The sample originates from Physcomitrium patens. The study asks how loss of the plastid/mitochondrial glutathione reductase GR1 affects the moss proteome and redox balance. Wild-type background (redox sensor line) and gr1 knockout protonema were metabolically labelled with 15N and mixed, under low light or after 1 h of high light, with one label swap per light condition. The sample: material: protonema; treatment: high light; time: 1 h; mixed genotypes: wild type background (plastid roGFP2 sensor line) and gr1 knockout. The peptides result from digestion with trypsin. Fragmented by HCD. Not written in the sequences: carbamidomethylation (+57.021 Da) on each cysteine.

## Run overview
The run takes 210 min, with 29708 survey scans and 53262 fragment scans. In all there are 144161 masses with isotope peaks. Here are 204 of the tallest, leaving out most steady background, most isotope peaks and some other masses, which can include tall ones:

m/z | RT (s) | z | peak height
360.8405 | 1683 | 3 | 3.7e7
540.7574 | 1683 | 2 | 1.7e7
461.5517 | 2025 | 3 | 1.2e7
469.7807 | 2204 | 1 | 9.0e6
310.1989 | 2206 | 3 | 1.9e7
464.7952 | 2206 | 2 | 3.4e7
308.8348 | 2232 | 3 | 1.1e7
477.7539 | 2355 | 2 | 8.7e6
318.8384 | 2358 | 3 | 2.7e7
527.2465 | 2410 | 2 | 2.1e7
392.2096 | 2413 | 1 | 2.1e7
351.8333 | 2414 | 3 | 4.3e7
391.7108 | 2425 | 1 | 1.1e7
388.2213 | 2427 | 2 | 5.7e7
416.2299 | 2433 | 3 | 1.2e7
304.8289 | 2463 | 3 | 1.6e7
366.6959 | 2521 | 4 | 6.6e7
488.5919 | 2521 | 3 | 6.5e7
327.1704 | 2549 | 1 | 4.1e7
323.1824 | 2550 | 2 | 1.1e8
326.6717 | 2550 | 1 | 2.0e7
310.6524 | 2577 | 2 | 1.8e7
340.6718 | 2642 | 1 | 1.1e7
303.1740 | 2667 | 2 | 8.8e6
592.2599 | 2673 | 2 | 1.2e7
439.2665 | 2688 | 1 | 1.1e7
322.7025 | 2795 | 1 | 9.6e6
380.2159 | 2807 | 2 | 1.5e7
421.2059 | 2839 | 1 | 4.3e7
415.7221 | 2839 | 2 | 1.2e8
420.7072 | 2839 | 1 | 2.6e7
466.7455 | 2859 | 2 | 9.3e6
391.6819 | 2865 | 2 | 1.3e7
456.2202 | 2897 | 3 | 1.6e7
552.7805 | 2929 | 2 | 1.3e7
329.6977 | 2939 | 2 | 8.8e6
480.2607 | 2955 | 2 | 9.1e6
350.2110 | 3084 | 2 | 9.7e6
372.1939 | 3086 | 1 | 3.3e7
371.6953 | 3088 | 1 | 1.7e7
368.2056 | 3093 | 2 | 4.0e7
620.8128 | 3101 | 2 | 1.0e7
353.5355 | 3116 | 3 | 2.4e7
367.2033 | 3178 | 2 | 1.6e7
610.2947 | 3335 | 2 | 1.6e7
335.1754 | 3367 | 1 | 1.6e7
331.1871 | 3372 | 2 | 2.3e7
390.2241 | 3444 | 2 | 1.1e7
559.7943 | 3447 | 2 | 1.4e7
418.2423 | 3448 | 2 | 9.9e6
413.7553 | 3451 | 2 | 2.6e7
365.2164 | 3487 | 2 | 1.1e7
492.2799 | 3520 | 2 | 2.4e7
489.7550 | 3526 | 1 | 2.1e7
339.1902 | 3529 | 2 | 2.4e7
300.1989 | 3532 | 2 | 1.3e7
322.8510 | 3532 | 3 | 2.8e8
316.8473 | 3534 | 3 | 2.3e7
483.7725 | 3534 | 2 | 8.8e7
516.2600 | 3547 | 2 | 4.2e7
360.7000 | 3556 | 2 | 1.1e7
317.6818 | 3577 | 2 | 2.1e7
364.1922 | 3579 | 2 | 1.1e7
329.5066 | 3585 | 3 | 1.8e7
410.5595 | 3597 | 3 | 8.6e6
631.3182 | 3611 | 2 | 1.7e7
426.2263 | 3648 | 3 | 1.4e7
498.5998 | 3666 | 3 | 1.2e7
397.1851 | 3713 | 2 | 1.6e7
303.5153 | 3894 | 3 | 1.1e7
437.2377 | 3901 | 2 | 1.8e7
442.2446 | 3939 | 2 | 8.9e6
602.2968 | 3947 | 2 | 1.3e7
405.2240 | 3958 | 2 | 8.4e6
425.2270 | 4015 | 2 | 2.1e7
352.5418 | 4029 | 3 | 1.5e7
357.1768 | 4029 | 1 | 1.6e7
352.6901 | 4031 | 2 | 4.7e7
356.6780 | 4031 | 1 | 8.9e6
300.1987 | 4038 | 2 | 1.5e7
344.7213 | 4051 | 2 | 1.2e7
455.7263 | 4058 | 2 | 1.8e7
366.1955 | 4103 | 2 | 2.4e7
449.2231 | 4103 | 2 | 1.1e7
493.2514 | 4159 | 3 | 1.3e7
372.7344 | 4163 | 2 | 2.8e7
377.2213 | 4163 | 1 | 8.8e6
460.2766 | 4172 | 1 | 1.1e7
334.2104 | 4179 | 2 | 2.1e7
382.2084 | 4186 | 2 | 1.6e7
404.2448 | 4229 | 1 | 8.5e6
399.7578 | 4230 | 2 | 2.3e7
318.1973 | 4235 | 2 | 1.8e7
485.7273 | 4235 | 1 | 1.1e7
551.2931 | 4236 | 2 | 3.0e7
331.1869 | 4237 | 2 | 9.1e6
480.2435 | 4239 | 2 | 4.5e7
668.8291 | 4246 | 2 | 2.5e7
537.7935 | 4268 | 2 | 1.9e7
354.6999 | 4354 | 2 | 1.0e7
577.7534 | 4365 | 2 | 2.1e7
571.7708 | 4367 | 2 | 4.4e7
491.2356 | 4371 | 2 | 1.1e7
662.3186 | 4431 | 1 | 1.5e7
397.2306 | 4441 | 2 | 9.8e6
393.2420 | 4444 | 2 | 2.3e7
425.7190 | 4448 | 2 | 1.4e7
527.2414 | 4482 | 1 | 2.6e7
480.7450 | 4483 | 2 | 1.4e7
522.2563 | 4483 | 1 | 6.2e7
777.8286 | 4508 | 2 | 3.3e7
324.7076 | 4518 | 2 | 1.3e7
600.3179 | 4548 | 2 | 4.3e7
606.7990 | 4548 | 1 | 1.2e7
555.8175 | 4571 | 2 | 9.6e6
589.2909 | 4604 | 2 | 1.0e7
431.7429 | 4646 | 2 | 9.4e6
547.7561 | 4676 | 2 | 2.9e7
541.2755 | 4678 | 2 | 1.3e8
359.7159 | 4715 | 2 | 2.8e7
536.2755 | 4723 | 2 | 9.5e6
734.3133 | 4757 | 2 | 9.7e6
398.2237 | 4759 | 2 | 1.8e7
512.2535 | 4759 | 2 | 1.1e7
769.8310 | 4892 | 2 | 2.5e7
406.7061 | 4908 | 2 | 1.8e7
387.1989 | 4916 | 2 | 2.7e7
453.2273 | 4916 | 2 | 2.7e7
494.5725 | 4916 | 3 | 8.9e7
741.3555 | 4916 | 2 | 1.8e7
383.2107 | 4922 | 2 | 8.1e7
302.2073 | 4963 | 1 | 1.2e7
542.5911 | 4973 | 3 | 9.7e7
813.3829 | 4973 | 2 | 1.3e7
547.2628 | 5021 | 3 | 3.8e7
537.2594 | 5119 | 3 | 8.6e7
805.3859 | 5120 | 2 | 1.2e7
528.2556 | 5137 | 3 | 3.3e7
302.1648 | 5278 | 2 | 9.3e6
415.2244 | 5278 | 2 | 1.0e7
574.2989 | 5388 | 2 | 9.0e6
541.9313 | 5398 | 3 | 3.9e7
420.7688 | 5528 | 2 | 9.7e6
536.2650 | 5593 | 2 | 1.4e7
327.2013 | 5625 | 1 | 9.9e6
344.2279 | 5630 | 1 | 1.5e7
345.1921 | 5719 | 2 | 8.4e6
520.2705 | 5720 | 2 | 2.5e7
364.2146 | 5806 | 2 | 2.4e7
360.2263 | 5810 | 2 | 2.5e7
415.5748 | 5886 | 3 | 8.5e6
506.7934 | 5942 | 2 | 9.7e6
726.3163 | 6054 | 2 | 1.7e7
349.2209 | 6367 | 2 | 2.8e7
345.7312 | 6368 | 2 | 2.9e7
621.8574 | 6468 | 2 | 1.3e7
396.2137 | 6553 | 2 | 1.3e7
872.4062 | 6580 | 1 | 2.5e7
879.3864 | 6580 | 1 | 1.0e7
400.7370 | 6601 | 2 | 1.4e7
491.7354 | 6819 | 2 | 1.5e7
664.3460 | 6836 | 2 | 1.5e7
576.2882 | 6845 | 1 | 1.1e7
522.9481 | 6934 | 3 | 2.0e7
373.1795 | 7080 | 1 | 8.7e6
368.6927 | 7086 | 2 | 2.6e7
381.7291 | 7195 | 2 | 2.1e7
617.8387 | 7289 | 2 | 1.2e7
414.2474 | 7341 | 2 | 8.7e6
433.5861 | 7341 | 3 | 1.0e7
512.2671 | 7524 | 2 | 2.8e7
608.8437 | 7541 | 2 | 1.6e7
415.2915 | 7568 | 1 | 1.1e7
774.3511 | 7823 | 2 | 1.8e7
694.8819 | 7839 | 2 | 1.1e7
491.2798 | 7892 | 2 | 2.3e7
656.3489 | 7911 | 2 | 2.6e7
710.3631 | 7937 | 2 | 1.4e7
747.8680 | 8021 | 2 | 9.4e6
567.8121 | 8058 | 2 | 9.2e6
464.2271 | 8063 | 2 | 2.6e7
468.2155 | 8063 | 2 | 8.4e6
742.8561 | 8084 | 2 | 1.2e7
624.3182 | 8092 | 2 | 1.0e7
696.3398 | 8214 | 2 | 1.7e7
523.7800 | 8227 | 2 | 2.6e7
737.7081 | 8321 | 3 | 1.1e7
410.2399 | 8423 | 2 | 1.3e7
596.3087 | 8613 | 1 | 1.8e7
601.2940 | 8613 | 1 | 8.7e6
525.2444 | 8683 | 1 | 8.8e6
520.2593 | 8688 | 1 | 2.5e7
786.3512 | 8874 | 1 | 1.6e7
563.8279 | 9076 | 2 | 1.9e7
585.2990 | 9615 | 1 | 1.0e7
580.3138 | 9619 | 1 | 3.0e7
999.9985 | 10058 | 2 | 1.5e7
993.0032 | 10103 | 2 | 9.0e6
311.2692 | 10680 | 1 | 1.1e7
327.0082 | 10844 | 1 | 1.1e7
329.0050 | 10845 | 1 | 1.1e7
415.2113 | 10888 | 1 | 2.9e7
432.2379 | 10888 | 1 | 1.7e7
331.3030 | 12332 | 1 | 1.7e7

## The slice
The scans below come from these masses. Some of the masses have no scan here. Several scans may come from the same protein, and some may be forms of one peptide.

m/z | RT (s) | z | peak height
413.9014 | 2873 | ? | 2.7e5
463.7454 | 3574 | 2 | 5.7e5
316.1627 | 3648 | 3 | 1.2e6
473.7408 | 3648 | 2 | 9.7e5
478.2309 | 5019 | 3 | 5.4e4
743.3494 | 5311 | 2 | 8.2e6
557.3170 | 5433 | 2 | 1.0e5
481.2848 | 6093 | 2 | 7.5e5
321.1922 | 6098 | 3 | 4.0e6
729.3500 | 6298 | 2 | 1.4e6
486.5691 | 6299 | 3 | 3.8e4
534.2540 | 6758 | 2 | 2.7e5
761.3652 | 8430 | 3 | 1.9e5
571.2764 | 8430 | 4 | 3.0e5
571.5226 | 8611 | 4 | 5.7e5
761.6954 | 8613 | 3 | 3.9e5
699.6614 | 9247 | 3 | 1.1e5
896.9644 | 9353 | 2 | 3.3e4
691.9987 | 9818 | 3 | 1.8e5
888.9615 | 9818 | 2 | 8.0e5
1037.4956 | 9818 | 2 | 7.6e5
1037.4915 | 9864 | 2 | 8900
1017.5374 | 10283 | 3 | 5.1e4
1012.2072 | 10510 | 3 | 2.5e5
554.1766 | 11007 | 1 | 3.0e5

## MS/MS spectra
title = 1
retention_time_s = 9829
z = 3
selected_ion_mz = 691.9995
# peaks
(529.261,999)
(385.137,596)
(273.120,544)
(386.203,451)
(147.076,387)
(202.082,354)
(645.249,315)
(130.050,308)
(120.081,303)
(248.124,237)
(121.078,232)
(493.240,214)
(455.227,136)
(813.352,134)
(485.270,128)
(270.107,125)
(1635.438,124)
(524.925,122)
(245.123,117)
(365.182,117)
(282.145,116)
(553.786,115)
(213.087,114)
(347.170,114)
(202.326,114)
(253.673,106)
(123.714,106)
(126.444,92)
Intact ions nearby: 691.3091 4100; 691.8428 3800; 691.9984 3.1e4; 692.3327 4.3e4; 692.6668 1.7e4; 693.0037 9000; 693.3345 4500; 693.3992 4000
Identified fragments: 147.076 [y1], 248.124 [y2], 529.261 [y5], 202.082 [b2], 273.120 [b3], 386.203 [b4], 485.270 [b5], 130.050 [y1-NH3], 245.123 [a3], 213.087 [PD internal], 270.107 [PDG internal], 282.145 [PPS internal], 385.137 [PDGD internal], 645.249 [PYPDGD internal], 120.081 [imm. F]
Matches:
#1 NSALVPYPDGDPAFTPPSTQ (fairly high)
From: Plastocyanin-like domain-containing protein (LOC112273318, A0A2K1IW34)

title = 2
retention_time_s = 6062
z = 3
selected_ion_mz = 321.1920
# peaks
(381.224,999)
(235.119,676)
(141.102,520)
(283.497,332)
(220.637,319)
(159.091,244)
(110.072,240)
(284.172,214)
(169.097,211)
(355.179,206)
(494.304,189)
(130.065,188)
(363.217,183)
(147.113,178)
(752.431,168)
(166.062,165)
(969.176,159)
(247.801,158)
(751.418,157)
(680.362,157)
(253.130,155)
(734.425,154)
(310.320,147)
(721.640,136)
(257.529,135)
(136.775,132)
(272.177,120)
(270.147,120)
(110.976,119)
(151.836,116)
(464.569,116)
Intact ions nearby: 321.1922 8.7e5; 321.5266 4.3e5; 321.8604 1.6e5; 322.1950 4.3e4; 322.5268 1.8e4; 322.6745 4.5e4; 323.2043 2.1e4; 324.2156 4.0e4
Identified fragments: 147.113 [y1], 284.172 [y2], 381.224 [y3], 494.304 [y4], 751.418 [y6], 283.497 [y7³⁺], 355.179 [PAW internal], 110.072 [imm. H], 159.091 [imm. W]
Matches:
#1 LPAWIPHK (high)
From: Plastocyanin-like domain-containing protein (LOC112273318, A0A2K1IW34)

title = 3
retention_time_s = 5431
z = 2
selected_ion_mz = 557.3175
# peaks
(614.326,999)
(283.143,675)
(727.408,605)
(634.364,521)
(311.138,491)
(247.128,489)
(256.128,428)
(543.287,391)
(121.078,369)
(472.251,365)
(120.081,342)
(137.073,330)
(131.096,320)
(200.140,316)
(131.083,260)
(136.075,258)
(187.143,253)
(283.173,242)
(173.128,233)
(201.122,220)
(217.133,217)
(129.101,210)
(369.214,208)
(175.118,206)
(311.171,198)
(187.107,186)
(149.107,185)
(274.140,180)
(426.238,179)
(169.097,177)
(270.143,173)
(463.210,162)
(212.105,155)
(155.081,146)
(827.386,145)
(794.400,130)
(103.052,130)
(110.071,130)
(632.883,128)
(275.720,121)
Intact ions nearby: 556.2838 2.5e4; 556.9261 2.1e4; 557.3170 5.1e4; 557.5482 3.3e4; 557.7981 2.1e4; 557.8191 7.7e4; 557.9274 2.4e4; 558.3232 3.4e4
Identified fragments: 175.118 [y1], 472.251 [y4], 543.287 [y5], 614.326 [y6], 727.408 [y7], 187.107 [b2], 274.140 [b3], 169.097 [b2-H2O], 256.128 [b3-H2O], 369.214 [b4-H2O], 311.171 [AAPA internal]
Matches:
#1 VSSLIAAPAER (high)
From: Plastocyanin-like domain-containing protein (LOC112273318, A0A2K1IW34)

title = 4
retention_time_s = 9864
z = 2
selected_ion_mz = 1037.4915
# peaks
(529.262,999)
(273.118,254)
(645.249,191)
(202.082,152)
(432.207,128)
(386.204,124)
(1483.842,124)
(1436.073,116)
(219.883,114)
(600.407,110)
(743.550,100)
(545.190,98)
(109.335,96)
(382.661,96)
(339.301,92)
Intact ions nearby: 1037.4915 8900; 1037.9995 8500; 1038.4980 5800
Same neutral mass as scan 1, at another charge. The peaks in common include scan 1's b2, b3, b4 and y5.
Identified fragments: 432.207 [y4], 529.262 [y5], 202.082 [b2], 273.118 [b3], 386.204 [b4], 645.249 [PYPDGD internal]
Matches:
#1 NSALVPYPDGDPAFTPPSTQ (fairly high)
From: Plastocyanin-like domain-containing protein (LOC112273318, A0A2K1IW34)

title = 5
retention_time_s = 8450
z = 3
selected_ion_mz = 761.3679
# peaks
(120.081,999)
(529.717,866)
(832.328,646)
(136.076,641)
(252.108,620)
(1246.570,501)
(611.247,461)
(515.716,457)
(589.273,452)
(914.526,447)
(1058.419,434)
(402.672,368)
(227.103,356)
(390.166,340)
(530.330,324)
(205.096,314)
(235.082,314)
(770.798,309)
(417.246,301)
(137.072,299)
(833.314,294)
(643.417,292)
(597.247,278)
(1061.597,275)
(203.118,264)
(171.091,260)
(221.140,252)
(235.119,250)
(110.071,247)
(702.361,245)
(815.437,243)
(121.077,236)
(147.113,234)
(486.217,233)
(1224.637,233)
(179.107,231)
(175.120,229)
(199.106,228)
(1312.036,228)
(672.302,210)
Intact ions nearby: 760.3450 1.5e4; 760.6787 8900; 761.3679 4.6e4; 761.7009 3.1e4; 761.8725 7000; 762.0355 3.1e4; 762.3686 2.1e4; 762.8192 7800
Identified fragments: 147.113 [y1], 417.246 [y4], 530.330 [y5], 643.417 [y6], 914.526 [y9], 1061.597 [y10], 252.108 [b2], 486.217 [b4], 672.302 [b5], 832.328 [b6], 1058.419 [b8], 529.717 [b8²⁺], 611.247 [b9²⁺], 770.798 [b12²⁺], 235.082 [b2-NH3], 199.106 [PE-CO internal], 205.096 [FG internal], 227.103 [PE internal], 235.119 [HP internal], 390.166 [PEY internal], 110.071 [imm. H], 120.081 [imm. F], 136.076 [imm. Y]
Matches:
#1 NHPHWCPEYFGDVILVNGK (high)
From: Plastocyanin-like domain-containing protein (LOC112273318, A0A2K1IW34)

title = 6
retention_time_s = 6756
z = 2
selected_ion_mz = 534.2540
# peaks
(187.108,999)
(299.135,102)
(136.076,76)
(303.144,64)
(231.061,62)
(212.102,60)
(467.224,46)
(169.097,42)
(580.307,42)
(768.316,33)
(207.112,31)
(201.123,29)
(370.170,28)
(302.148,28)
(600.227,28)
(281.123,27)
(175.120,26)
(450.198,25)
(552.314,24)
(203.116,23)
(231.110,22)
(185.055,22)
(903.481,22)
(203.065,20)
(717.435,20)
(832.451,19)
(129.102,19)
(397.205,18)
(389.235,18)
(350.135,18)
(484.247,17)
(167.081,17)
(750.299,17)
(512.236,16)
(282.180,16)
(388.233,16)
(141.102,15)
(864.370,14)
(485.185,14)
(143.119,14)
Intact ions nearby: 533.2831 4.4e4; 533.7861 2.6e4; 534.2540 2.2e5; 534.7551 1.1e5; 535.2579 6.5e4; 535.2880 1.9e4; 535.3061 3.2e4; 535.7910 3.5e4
Identified fragments: 187.108 [y2], 231.061 [b2], 600.227 [b6], 768.316 [b8], 169.097 [y2-H2O], 282.180 [y3-H2O], 750.299 [b8-H2O], 864.370 [b9-NH3], 203.065 [a2], 212.102 [PN internal], 281.123 [PNS-H2O internal], 299.135 [PNS internal], 370.170 [APNS internal], 467.224 [PNSPA internal], 580.307 [PNSPAI internal]
Matches:
#1 DDAPNSPAIPA (medium)
From: Plastocyanin-like domain-containing protein (LOC112273318, A0A2K1IW34), if the peptide is right

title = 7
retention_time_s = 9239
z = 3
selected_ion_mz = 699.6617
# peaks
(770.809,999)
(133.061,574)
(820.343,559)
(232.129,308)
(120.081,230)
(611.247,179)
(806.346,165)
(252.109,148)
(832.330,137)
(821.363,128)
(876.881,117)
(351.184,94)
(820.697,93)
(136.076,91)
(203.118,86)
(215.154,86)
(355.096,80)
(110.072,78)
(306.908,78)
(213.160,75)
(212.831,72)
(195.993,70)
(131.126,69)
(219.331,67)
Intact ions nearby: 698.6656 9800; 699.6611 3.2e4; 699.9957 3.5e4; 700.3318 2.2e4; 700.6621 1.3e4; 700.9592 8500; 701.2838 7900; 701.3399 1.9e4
Compared with scan 5, this peptide measures about 185.12 Da lighter. Shared peaks include that scan's b2, b6, b9²⁺ and b12²⁺. Shifted by that mass: that scan's y4 to 232.129 (y2 here).
Identified fragments: 133.061 [y1], 232.129 [y2], 252.109 [b2], 832.330 [b6], 611.247 [b9²⁺], 770.809 [b12²⁺], 820.343 [b13²⁺], 876.881 [b14²⁺], 213.160 [VI internal], 110.072 [imm. H], 120.081 [imm. F], 136.076 [imm. Y]
Matches:
#1 NHPHWCPEYFGDVILVN (high)
From: Plastocyanin-like domain-containing protein (LOC112273318, A0A2K1IW34)

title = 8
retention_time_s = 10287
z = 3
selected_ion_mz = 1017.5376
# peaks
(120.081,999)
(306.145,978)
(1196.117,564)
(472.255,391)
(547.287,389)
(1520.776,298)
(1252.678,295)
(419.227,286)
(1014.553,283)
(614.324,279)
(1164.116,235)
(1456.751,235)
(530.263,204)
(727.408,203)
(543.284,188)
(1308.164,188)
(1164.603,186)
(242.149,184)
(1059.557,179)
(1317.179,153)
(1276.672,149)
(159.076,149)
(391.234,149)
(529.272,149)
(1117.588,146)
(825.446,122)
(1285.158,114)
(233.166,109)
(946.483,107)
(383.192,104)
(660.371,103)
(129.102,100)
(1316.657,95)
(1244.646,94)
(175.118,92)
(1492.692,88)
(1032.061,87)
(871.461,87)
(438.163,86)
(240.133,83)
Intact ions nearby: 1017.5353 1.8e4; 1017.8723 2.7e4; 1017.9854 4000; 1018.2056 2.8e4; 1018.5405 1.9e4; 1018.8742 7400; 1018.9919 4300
Against scan 3, the neutral mass is about 1936.97 Da heavier. Shared peaks include that scan's y1, y4, y5, y6 and y7.
Identified fragments: 175.118 [y1], 472.255 [y4], 543.284 [y5], 614.324 [y6], 727.408 [y7], 1014.553 [y10], 1276.672 [y12], 1520.776 [y14], 1059.557 [y20²⁺], 1196.117 [y23²⁺], 159.076 [b2], 306.145 [b3], 419.227 [b4], 547.287 [b5], 660.371 [b6], 1164.116 [y23-CH4SO²⁺], 1308.164 [y25-NH3²⁺], 529.272 [b5-H2O], 530.263 [b5-NH3], 391.234 [a4], 240.133 [AAP internal], 242.149 [IQ internal], 120.081 [imm. F]
Matches:
#1 TGFIQIGTDGGLLEKPM(+15.99)YVSSLIAAPAER (high)
From: Plastocyanin-like domain-containing protein (LOC112273318, A0A2K1IW34)

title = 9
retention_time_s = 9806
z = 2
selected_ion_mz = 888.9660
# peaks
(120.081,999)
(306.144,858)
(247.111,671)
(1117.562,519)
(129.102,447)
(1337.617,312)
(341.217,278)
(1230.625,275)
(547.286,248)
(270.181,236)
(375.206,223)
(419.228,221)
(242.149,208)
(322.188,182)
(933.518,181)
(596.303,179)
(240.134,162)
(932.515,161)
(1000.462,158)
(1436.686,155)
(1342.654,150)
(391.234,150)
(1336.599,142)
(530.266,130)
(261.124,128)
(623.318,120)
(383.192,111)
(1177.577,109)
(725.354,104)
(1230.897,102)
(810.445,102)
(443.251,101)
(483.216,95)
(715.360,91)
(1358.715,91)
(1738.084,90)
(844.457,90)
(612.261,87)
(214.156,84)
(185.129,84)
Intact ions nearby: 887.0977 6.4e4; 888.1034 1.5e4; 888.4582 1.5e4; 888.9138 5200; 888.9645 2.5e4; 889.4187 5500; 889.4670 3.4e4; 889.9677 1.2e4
Relative to scan 8, the neutral mass is about 1273.67 Da lighter. Recurring here: that scan's b3, b4 and b5.
Identified fragments: 247.111 [y2], 375.206 [y3], 844.457 [y8], 1117.562 [y11], 1230.625 [y12], 306.144 [b3], 419.228 [b4], 547.286 [b5], 530.266 [b5-NH3], 391.234 [a4], 214.156 [IQ-CO internal], 242.149 [IQ internal], 341.217 [GGLL internal], 120.081 [imm. F]
Matches:
#1 TGFIQIGTDGGLLEKPM (fairly high)
From: Plastocyanin-like domain-containing protein (LOC112273318, A0A2K1IW34)

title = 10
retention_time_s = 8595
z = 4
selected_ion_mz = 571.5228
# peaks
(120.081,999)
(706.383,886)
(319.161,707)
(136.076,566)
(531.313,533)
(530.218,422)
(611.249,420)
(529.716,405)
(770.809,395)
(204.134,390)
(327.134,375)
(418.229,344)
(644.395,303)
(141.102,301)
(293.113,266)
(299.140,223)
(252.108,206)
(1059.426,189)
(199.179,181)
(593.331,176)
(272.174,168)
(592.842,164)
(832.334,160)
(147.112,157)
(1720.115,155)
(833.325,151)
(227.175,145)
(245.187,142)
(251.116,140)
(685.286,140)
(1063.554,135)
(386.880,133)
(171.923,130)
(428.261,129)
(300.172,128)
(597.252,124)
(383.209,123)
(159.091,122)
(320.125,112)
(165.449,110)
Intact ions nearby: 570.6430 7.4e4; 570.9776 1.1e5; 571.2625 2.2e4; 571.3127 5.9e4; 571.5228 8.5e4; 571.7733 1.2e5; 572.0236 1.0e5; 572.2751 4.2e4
Relative to scan 5, this peptide measures about 0.98 Da heavier. Recurring here: scan 5's b2, b6, b8²⁺, b9²⁺, b12²⁺ and y1. Shifted by that mass: scan 5's y4 to 418.229, y5 to 531.313, y6 to 644.395.
Identified fragments: 147.112 [y1], 204.134 [y2], 319.161 [y3], 418.229 [y4], 531.313 [y5], 644.395 [y6], 252.108 [b2], 832.334 [b6], 529.716 [b8²⁺], 611.249 [b9²⁺], 770.809 [b12²⁺], 199.179 [IL-CO internal], 227.175 [IL internal], 293.113 [EY internal], 320.125 [FGD internal], 120.081 [imm. F], 136.076 [imm. Y], 159.091 [imm. W], 530.218 [b8²⁺ isotope]
Matches:
#1 NHPHWCPEYFGDVILVN(+0.98)GK (high)
From: Plastocyanin-like domain-containing protein (LOC112273318, A0A2K1IW34)

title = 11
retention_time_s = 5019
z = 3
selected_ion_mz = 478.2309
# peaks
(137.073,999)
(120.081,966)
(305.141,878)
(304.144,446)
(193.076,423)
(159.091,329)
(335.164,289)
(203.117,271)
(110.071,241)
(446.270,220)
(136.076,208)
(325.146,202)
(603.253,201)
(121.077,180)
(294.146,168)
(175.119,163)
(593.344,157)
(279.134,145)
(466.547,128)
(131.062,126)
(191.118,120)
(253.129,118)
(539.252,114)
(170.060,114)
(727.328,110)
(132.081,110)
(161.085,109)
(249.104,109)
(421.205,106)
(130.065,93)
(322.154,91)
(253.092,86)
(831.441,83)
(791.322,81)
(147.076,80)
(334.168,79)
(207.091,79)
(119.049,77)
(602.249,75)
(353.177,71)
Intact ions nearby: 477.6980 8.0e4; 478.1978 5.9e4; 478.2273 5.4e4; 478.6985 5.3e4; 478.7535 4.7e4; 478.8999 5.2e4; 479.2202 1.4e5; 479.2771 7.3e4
Identified fragments: 175.119 [y1], 446.270 [y4], 593.344 [y5], 831.441 [y7], 322.154 [a2], 110.071 [imm. H], 120.081 [imm. F], 136.076 [imm. Y], 159.091 [imm. W]
Matches:
#1 WYHDHTFGITR (medium)
From: Plastocyanin-like domain-containing protein (LOC112273318, A0A2K1IW34), if the peptide is right

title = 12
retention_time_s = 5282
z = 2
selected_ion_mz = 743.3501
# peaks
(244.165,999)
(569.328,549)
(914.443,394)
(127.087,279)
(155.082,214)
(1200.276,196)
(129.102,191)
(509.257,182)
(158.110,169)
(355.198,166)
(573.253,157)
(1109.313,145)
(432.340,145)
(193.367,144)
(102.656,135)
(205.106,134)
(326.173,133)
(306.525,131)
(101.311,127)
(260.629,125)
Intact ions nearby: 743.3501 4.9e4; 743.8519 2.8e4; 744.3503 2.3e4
Identified fragments: 244.165 [y2], 569.328 [y5], 914.443 [y8], 155.082 [b2], 129.102 [y1-H2O], 355.198 [y3-H2O], 127.087 [a2], 326.173 [PVE internal]
Matches:
#1 GPGSCITEDPVEPK (fairly high)
From: Plastocyanin-like domain-containing protein (LOC112273318, A0A2K1IW34)

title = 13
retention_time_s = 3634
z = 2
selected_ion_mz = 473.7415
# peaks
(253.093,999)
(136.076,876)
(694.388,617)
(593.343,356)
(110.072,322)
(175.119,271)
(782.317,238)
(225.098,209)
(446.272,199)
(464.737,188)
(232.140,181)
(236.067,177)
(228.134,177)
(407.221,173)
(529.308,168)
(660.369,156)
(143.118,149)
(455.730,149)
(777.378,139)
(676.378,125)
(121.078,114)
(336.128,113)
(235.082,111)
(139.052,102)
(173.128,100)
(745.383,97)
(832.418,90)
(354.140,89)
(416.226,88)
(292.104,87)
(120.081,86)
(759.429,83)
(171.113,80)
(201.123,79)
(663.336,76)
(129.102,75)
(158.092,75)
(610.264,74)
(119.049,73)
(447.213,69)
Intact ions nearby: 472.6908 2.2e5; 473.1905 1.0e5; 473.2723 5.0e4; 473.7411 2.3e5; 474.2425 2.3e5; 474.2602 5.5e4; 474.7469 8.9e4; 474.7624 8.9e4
Identified fragments: 175.119 [y1], 446.272 [y4], 593.343 [y5], 694.388 [y6], 416.226 [y7²⁺], 253.093 [b2], 354.140 [b3], 158.092 [y1-NH3], 676.378 [y6-H2O], 407.221 [y7-H2O²⁺], 235.082 [b2-H2O], 336.128 [b3-H2O], 225.098 [a2], 464.737 [parent-H2O²⁺], 143.118 [GI-CO internal], 171.113 [GI internal], 110.072 [imm. H], 120.081 [imm. F]
Matches:
#1 DHTFGITR (high)
From: Plastocyanin-like domain-containing protein (LOC112273318, A0A2K1IW34)

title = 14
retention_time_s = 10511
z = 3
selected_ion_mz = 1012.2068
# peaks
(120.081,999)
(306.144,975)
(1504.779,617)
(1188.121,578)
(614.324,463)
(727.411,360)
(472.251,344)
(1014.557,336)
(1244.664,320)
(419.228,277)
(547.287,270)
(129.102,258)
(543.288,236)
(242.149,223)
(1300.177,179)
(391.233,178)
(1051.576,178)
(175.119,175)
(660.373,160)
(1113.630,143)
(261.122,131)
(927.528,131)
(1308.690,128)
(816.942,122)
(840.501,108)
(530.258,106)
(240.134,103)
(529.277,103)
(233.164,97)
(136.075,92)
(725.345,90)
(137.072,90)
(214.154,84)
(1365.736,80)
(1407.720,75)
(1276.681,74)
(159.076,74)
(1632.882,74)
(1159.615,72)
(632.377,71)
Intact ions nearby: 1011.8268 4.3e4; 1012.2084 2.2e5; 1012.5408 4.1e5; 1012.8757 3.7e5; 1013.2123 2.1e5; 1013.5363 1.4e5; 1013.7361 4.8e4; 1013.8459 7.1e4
Compared with scan 8, the neutral mass is about 15.99 Da lighter. Shared peaks include that scan's b6, y1, y4, y5, y6, y7, y10 and y12. Shifted by that mass, divided by the ion's charge: that scan's y14 to 1504.779, y20²⁺ to 1051.576, y23²⁺ to 1188.121.
Identified fragments: 175.119 [y1], 472.251 [y4], 543.288 [y5], 614.324 [y6], 727.411 [y7], 840.501 [y8], 927.528 [y9], 1014.557 [y10], 1113.630 [y11], 1276.681 [y12], 1407.720 [y13], 1504.779 [y14], 1632.882 [y15], 816.942 [y15²⁺], 1051.576 [y20²⁺], 1159.615 [y22²⁺], 1188.121 [y23²⁺], 1244.664 [y24²⁺], 1308.690 [y25²⁺], 159.076 [b2], 306.144 [b3], 419.228 [b4], 547.287 [b5], 660.373 [b6], 1300.177 [y25-NH3²⁺], 529.277 [b5-H2O], 530.258 [b5-NH3], 391.233 [a4], 632.377 [a6], 214.154 [IQ-CO internal], 240.134 [AAP internal], 242.149 [IQ internal], 120.081 [imm. F], 136.075 [imm. Y]
Matches:
#1 TGFIQIGTDGGLLEKPMYVSSLIAAPAER (high)
From: Plastocyanin-like domain-containing protein (LOC112273318, A0A2K1IW34)

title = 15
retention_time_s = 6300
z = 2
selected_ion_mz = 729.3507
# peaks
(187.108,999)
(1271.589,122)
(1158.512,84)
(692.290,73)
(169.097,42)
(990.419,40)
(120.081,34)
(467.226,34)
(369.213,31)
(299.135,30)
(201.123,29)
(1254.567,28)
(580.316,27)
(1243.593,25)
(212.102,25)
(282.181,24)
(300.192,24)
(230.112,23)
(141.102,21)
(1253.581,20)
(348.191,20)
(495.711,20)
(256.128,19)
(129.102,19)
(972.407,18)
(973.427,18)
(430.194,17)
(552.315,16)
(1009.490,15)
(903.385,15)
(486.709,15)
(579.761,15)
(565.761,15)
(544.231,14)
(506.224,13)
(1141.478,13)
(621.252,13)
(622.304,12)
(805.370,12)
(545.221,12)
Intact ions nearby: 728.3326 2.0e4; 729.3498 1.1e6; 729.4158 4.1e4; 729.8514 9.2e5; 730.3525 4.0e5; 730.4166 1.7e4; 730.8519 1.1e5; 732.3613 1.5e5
Identified fragments: 187.108 [y2], 300.192 [y3], 506.224 [b4], 621.252 [b5], 692.290 [b6], 903.385 [b8], 990.419 [b9], 495.711 [b9²⁺], 544.231 [b10²⁺], 1158.512 [b11], 579.761 [b11²⁺], 1271.589 [b12], 169.097 [y2-H2O], 282.181 [y3-H2O], 972.407 [b9-H2O], 486.709 [b9-H2O²⁺], 1141.478 [b11-NH3], 1253.581 [b12-H2O], 1254.567 [b12-NH3], 1243.593 [a12], 212.102 [PN internal], 256.128 [SPA internal], 299.135 [PNS internal], 369.213 [SPAI internal], 430.194 [KDDA internal], 467.226 [PNSPA internal], 120.081 [imm. F]
Matches:
#1 FDKDDAPNSPAIPA (high)
From: Plastocyanin-like domain-containing protein (LOC112273318, A0A2K1IW34)

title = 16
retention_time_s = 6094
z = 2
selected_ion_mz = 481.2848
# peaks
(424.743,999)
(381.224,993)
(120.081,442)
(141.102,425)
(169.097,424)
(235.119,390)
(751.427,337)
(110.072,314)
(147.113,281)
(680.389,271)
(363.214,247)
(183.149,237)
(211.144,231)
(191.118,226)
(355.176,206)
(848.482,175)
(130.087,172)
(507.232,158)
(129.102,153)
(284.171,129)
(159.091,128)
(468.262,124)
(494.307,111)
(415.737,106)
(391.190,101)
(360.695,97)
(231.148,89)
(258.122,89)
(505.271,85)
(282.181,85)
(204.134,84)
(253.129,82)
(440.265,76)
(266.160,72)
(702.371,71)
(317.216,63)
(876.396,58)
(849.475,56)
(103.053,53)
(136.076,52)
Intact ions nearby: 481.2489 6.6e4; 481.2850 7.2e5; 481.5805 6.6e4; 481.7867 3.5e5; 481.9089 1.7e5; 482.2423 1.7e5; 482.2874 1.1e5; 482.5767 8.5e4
The same neutral mass as scan 2, in a different charge state. Recurring here: that scan's y1, y2, y3, y4 and y6.
Identified fragments: 147.113 [y1], 284.171 [y2], 381.224 [y3], 494.307 [y4], 680.389 [y5], 751.427 [y6], 848.482 [y7], 424.743 [y7²⁺], 211.144 [b2], 282.181 [b3], 468.262 [b4], 129.102 [y1-H2O], 130.087 [y1-NH3], 266.160 [y2-H2O], 363.214 [y3-H2O], 183.149 [a2], 440.265 [a4], 141.102 [PA-CO internal], 169.097 [PA internal], 235.119 [PH internal], 258.122 [AW internal], 355.176 [PAW internal], 702.371 [PAWIPH internal], 110.072 [imm. H], 159.091 [imm. W]
Matches:
#1 LPAWIPHK (high)
From: Plastocyanin-like domain-containing protein (LOC112273318, A0A2K1IW34)

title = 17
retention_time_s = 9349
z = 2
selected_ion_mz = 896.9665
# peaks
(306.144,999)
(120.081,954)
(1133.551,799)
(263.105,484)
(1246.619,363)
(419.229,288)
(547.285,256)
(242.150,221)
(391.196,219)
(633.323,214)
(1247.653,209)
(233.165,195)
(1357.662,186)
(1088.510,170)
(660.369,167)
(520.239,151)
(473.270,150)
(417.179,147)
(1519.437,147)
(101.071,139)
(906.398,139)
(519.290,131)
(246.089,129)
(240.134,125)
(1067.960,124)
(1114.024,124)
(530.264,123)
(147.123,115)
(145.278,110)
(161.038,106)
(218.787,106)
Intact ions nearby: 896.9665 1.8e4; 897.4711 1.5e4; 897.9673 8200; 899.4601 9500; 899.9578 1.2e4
Compared with scan 9, this peptide measures about 16.00 Da heavier. Recurring here: scan 9's b3, b4 and b5. Shifted by that mass: that scan's y2 to 263.105, y3 to 391.196, y11 to 1133.551, y12 to 1246.619.
Identified fragments: 263.105 [y2], 391.196 [y3], 520.239 [y4], 633.323 [y5], 1133.551 [y11], 1246.619 [y12], 306.144 [b3], 419.229 [b4], 547.285 [b5], 660.369 [b6], 1357.662 [y13-NH3], 530.264 [b5-NH3], 519.290 [a5], 242.150 [IQ internal], 101.071 [imm. Q], 120.081 [imm. F]
Matches:
#1 TGFIQIGTDGGLLEKPM(+15.99) (high)
From: Plastocyanin-like domain-containing protein (LOC112273318, A0A2K1IW34)

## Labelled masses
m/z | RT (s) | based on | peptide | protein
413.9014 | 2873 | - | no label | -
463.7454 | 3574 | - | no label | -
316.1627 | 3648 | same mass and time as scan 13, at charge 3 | DHTFGITR | Plastocyanin-like domain-containing protein (A0A2K1IW34)
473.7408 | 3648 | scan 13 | DHTFGITR | Plastocyanin-like domain-containing protein (A0A2K1IW34)
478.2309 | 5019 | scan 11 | WYHDHTFGITR (uncertain) | Plastocyanin-like domain-containing protein (A0A2K1IW34), if the peptide is right
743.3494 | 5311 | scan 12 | GPGSCITEDPVEPK | Plastocyanin-like domain-containing protein (A0A2K1IW34)
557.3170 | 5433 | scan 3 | VSSLIAAPAER | Plastocyanin-like domain-containing protein (A0A2K1IW34)
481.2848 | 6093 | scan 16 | LPAWIPHK | Plastocyanin-like domain-containing protein (A0A2K1IW34)
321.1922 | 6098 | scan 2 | LPAWIPHK | Plastocyanin-like domain-containing protein (A0A2K1IW34)
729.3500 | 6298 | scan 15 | FDKDDAPNSPAIPA | Plastocyanin-like domain-containing protein (A0A2K1IW34)
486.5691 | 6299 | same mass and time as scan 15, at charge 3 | FDKDDAPNSPAIPA | Plastocyanin-like domain-containing protein (A0A2K1IW34)
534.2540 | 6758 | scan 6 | DDAPNSPAIPA (uncertain) | Plastocyanin-like domain-containing protein (A0A2K1IW34), if the peptide is right
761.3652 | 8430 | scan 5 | NHPHWCPEYFGDVILVNGK | Plastocyanin-like domain-containing protein (A0A2K1IW34)
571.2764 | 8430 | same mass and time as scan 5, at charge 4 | NHPHWCPEYFGDVILVNGK | Plastocyanin-like domain-containing protein (A0A2K1IW34)
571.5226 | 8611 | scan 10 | NHPHWCPEYFGDVILVN(+0.98)GK | Plastocyanin-like domain-containing protein (A0A2K1IW34)
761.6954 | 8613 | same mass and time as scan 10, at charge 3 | NHPHWCPEYFGDVILVN(+0.98)GK | Plastocyanin-like domain-containing protein (A0A2K1IW34)
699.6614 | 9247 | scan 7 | NHPHWCPEYFGDVILVN | Plastocyanin-like domain-containing protein (A0A2K1IW34)
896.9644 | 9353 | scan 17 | TGFIQIGTDGGLLEKPM(+15.99) | Plastocyanin-like domain-containing protein (A0A2K1IW34)
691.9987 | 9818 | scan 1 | NSALVPYPDGDPAFTPPSTQ | Plastocyanin-like domain-containing protein (A0A2K1IW34)
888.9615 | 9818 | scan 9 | TGFIQIGTDGGLLEKPM | Plastocyanin-like domain-containing protein (A0A2K1IW34)
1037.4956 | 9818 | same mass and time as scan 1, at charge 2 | NSALVPYPDGDPAFTPPSTQ | Plastocyanin-like domain-containing protein (A0A2K1IW34)
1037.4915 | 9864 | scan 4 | NSALVPYPDGDPAFTPPSTQ | Plastocyanin-like domain-containing protein (A0A2K1IW34)
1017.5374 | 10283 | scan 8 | TGFIQIGTDGGLLEKPM(+15.99)YVSSLIAAPAER | Plastocyanin-like domain-containing protein (A0A2K1IW34)
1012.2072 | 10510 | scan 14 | TGFIQIGTDGGLLEKPMYVSSLIAAPAER | Plastocyanin-like domain-containing protein (A0A2K1IW34)
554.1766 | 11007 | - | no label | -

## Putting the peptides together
- Scans 1, 2, 3, 4, 5, 7, 8, 9, 10, 12, 13, 14, 15, 16 and 17: 10 peptides of Plastocyanin-like domain-containing protein (LOC112273318, A0A2K1IW34). These scans cover residues 196-203, 222-229, 259-277, 311-339, 358-377, 387-400 and 503-516 of its 581 residues. Scans 6 and 11 may belong here too.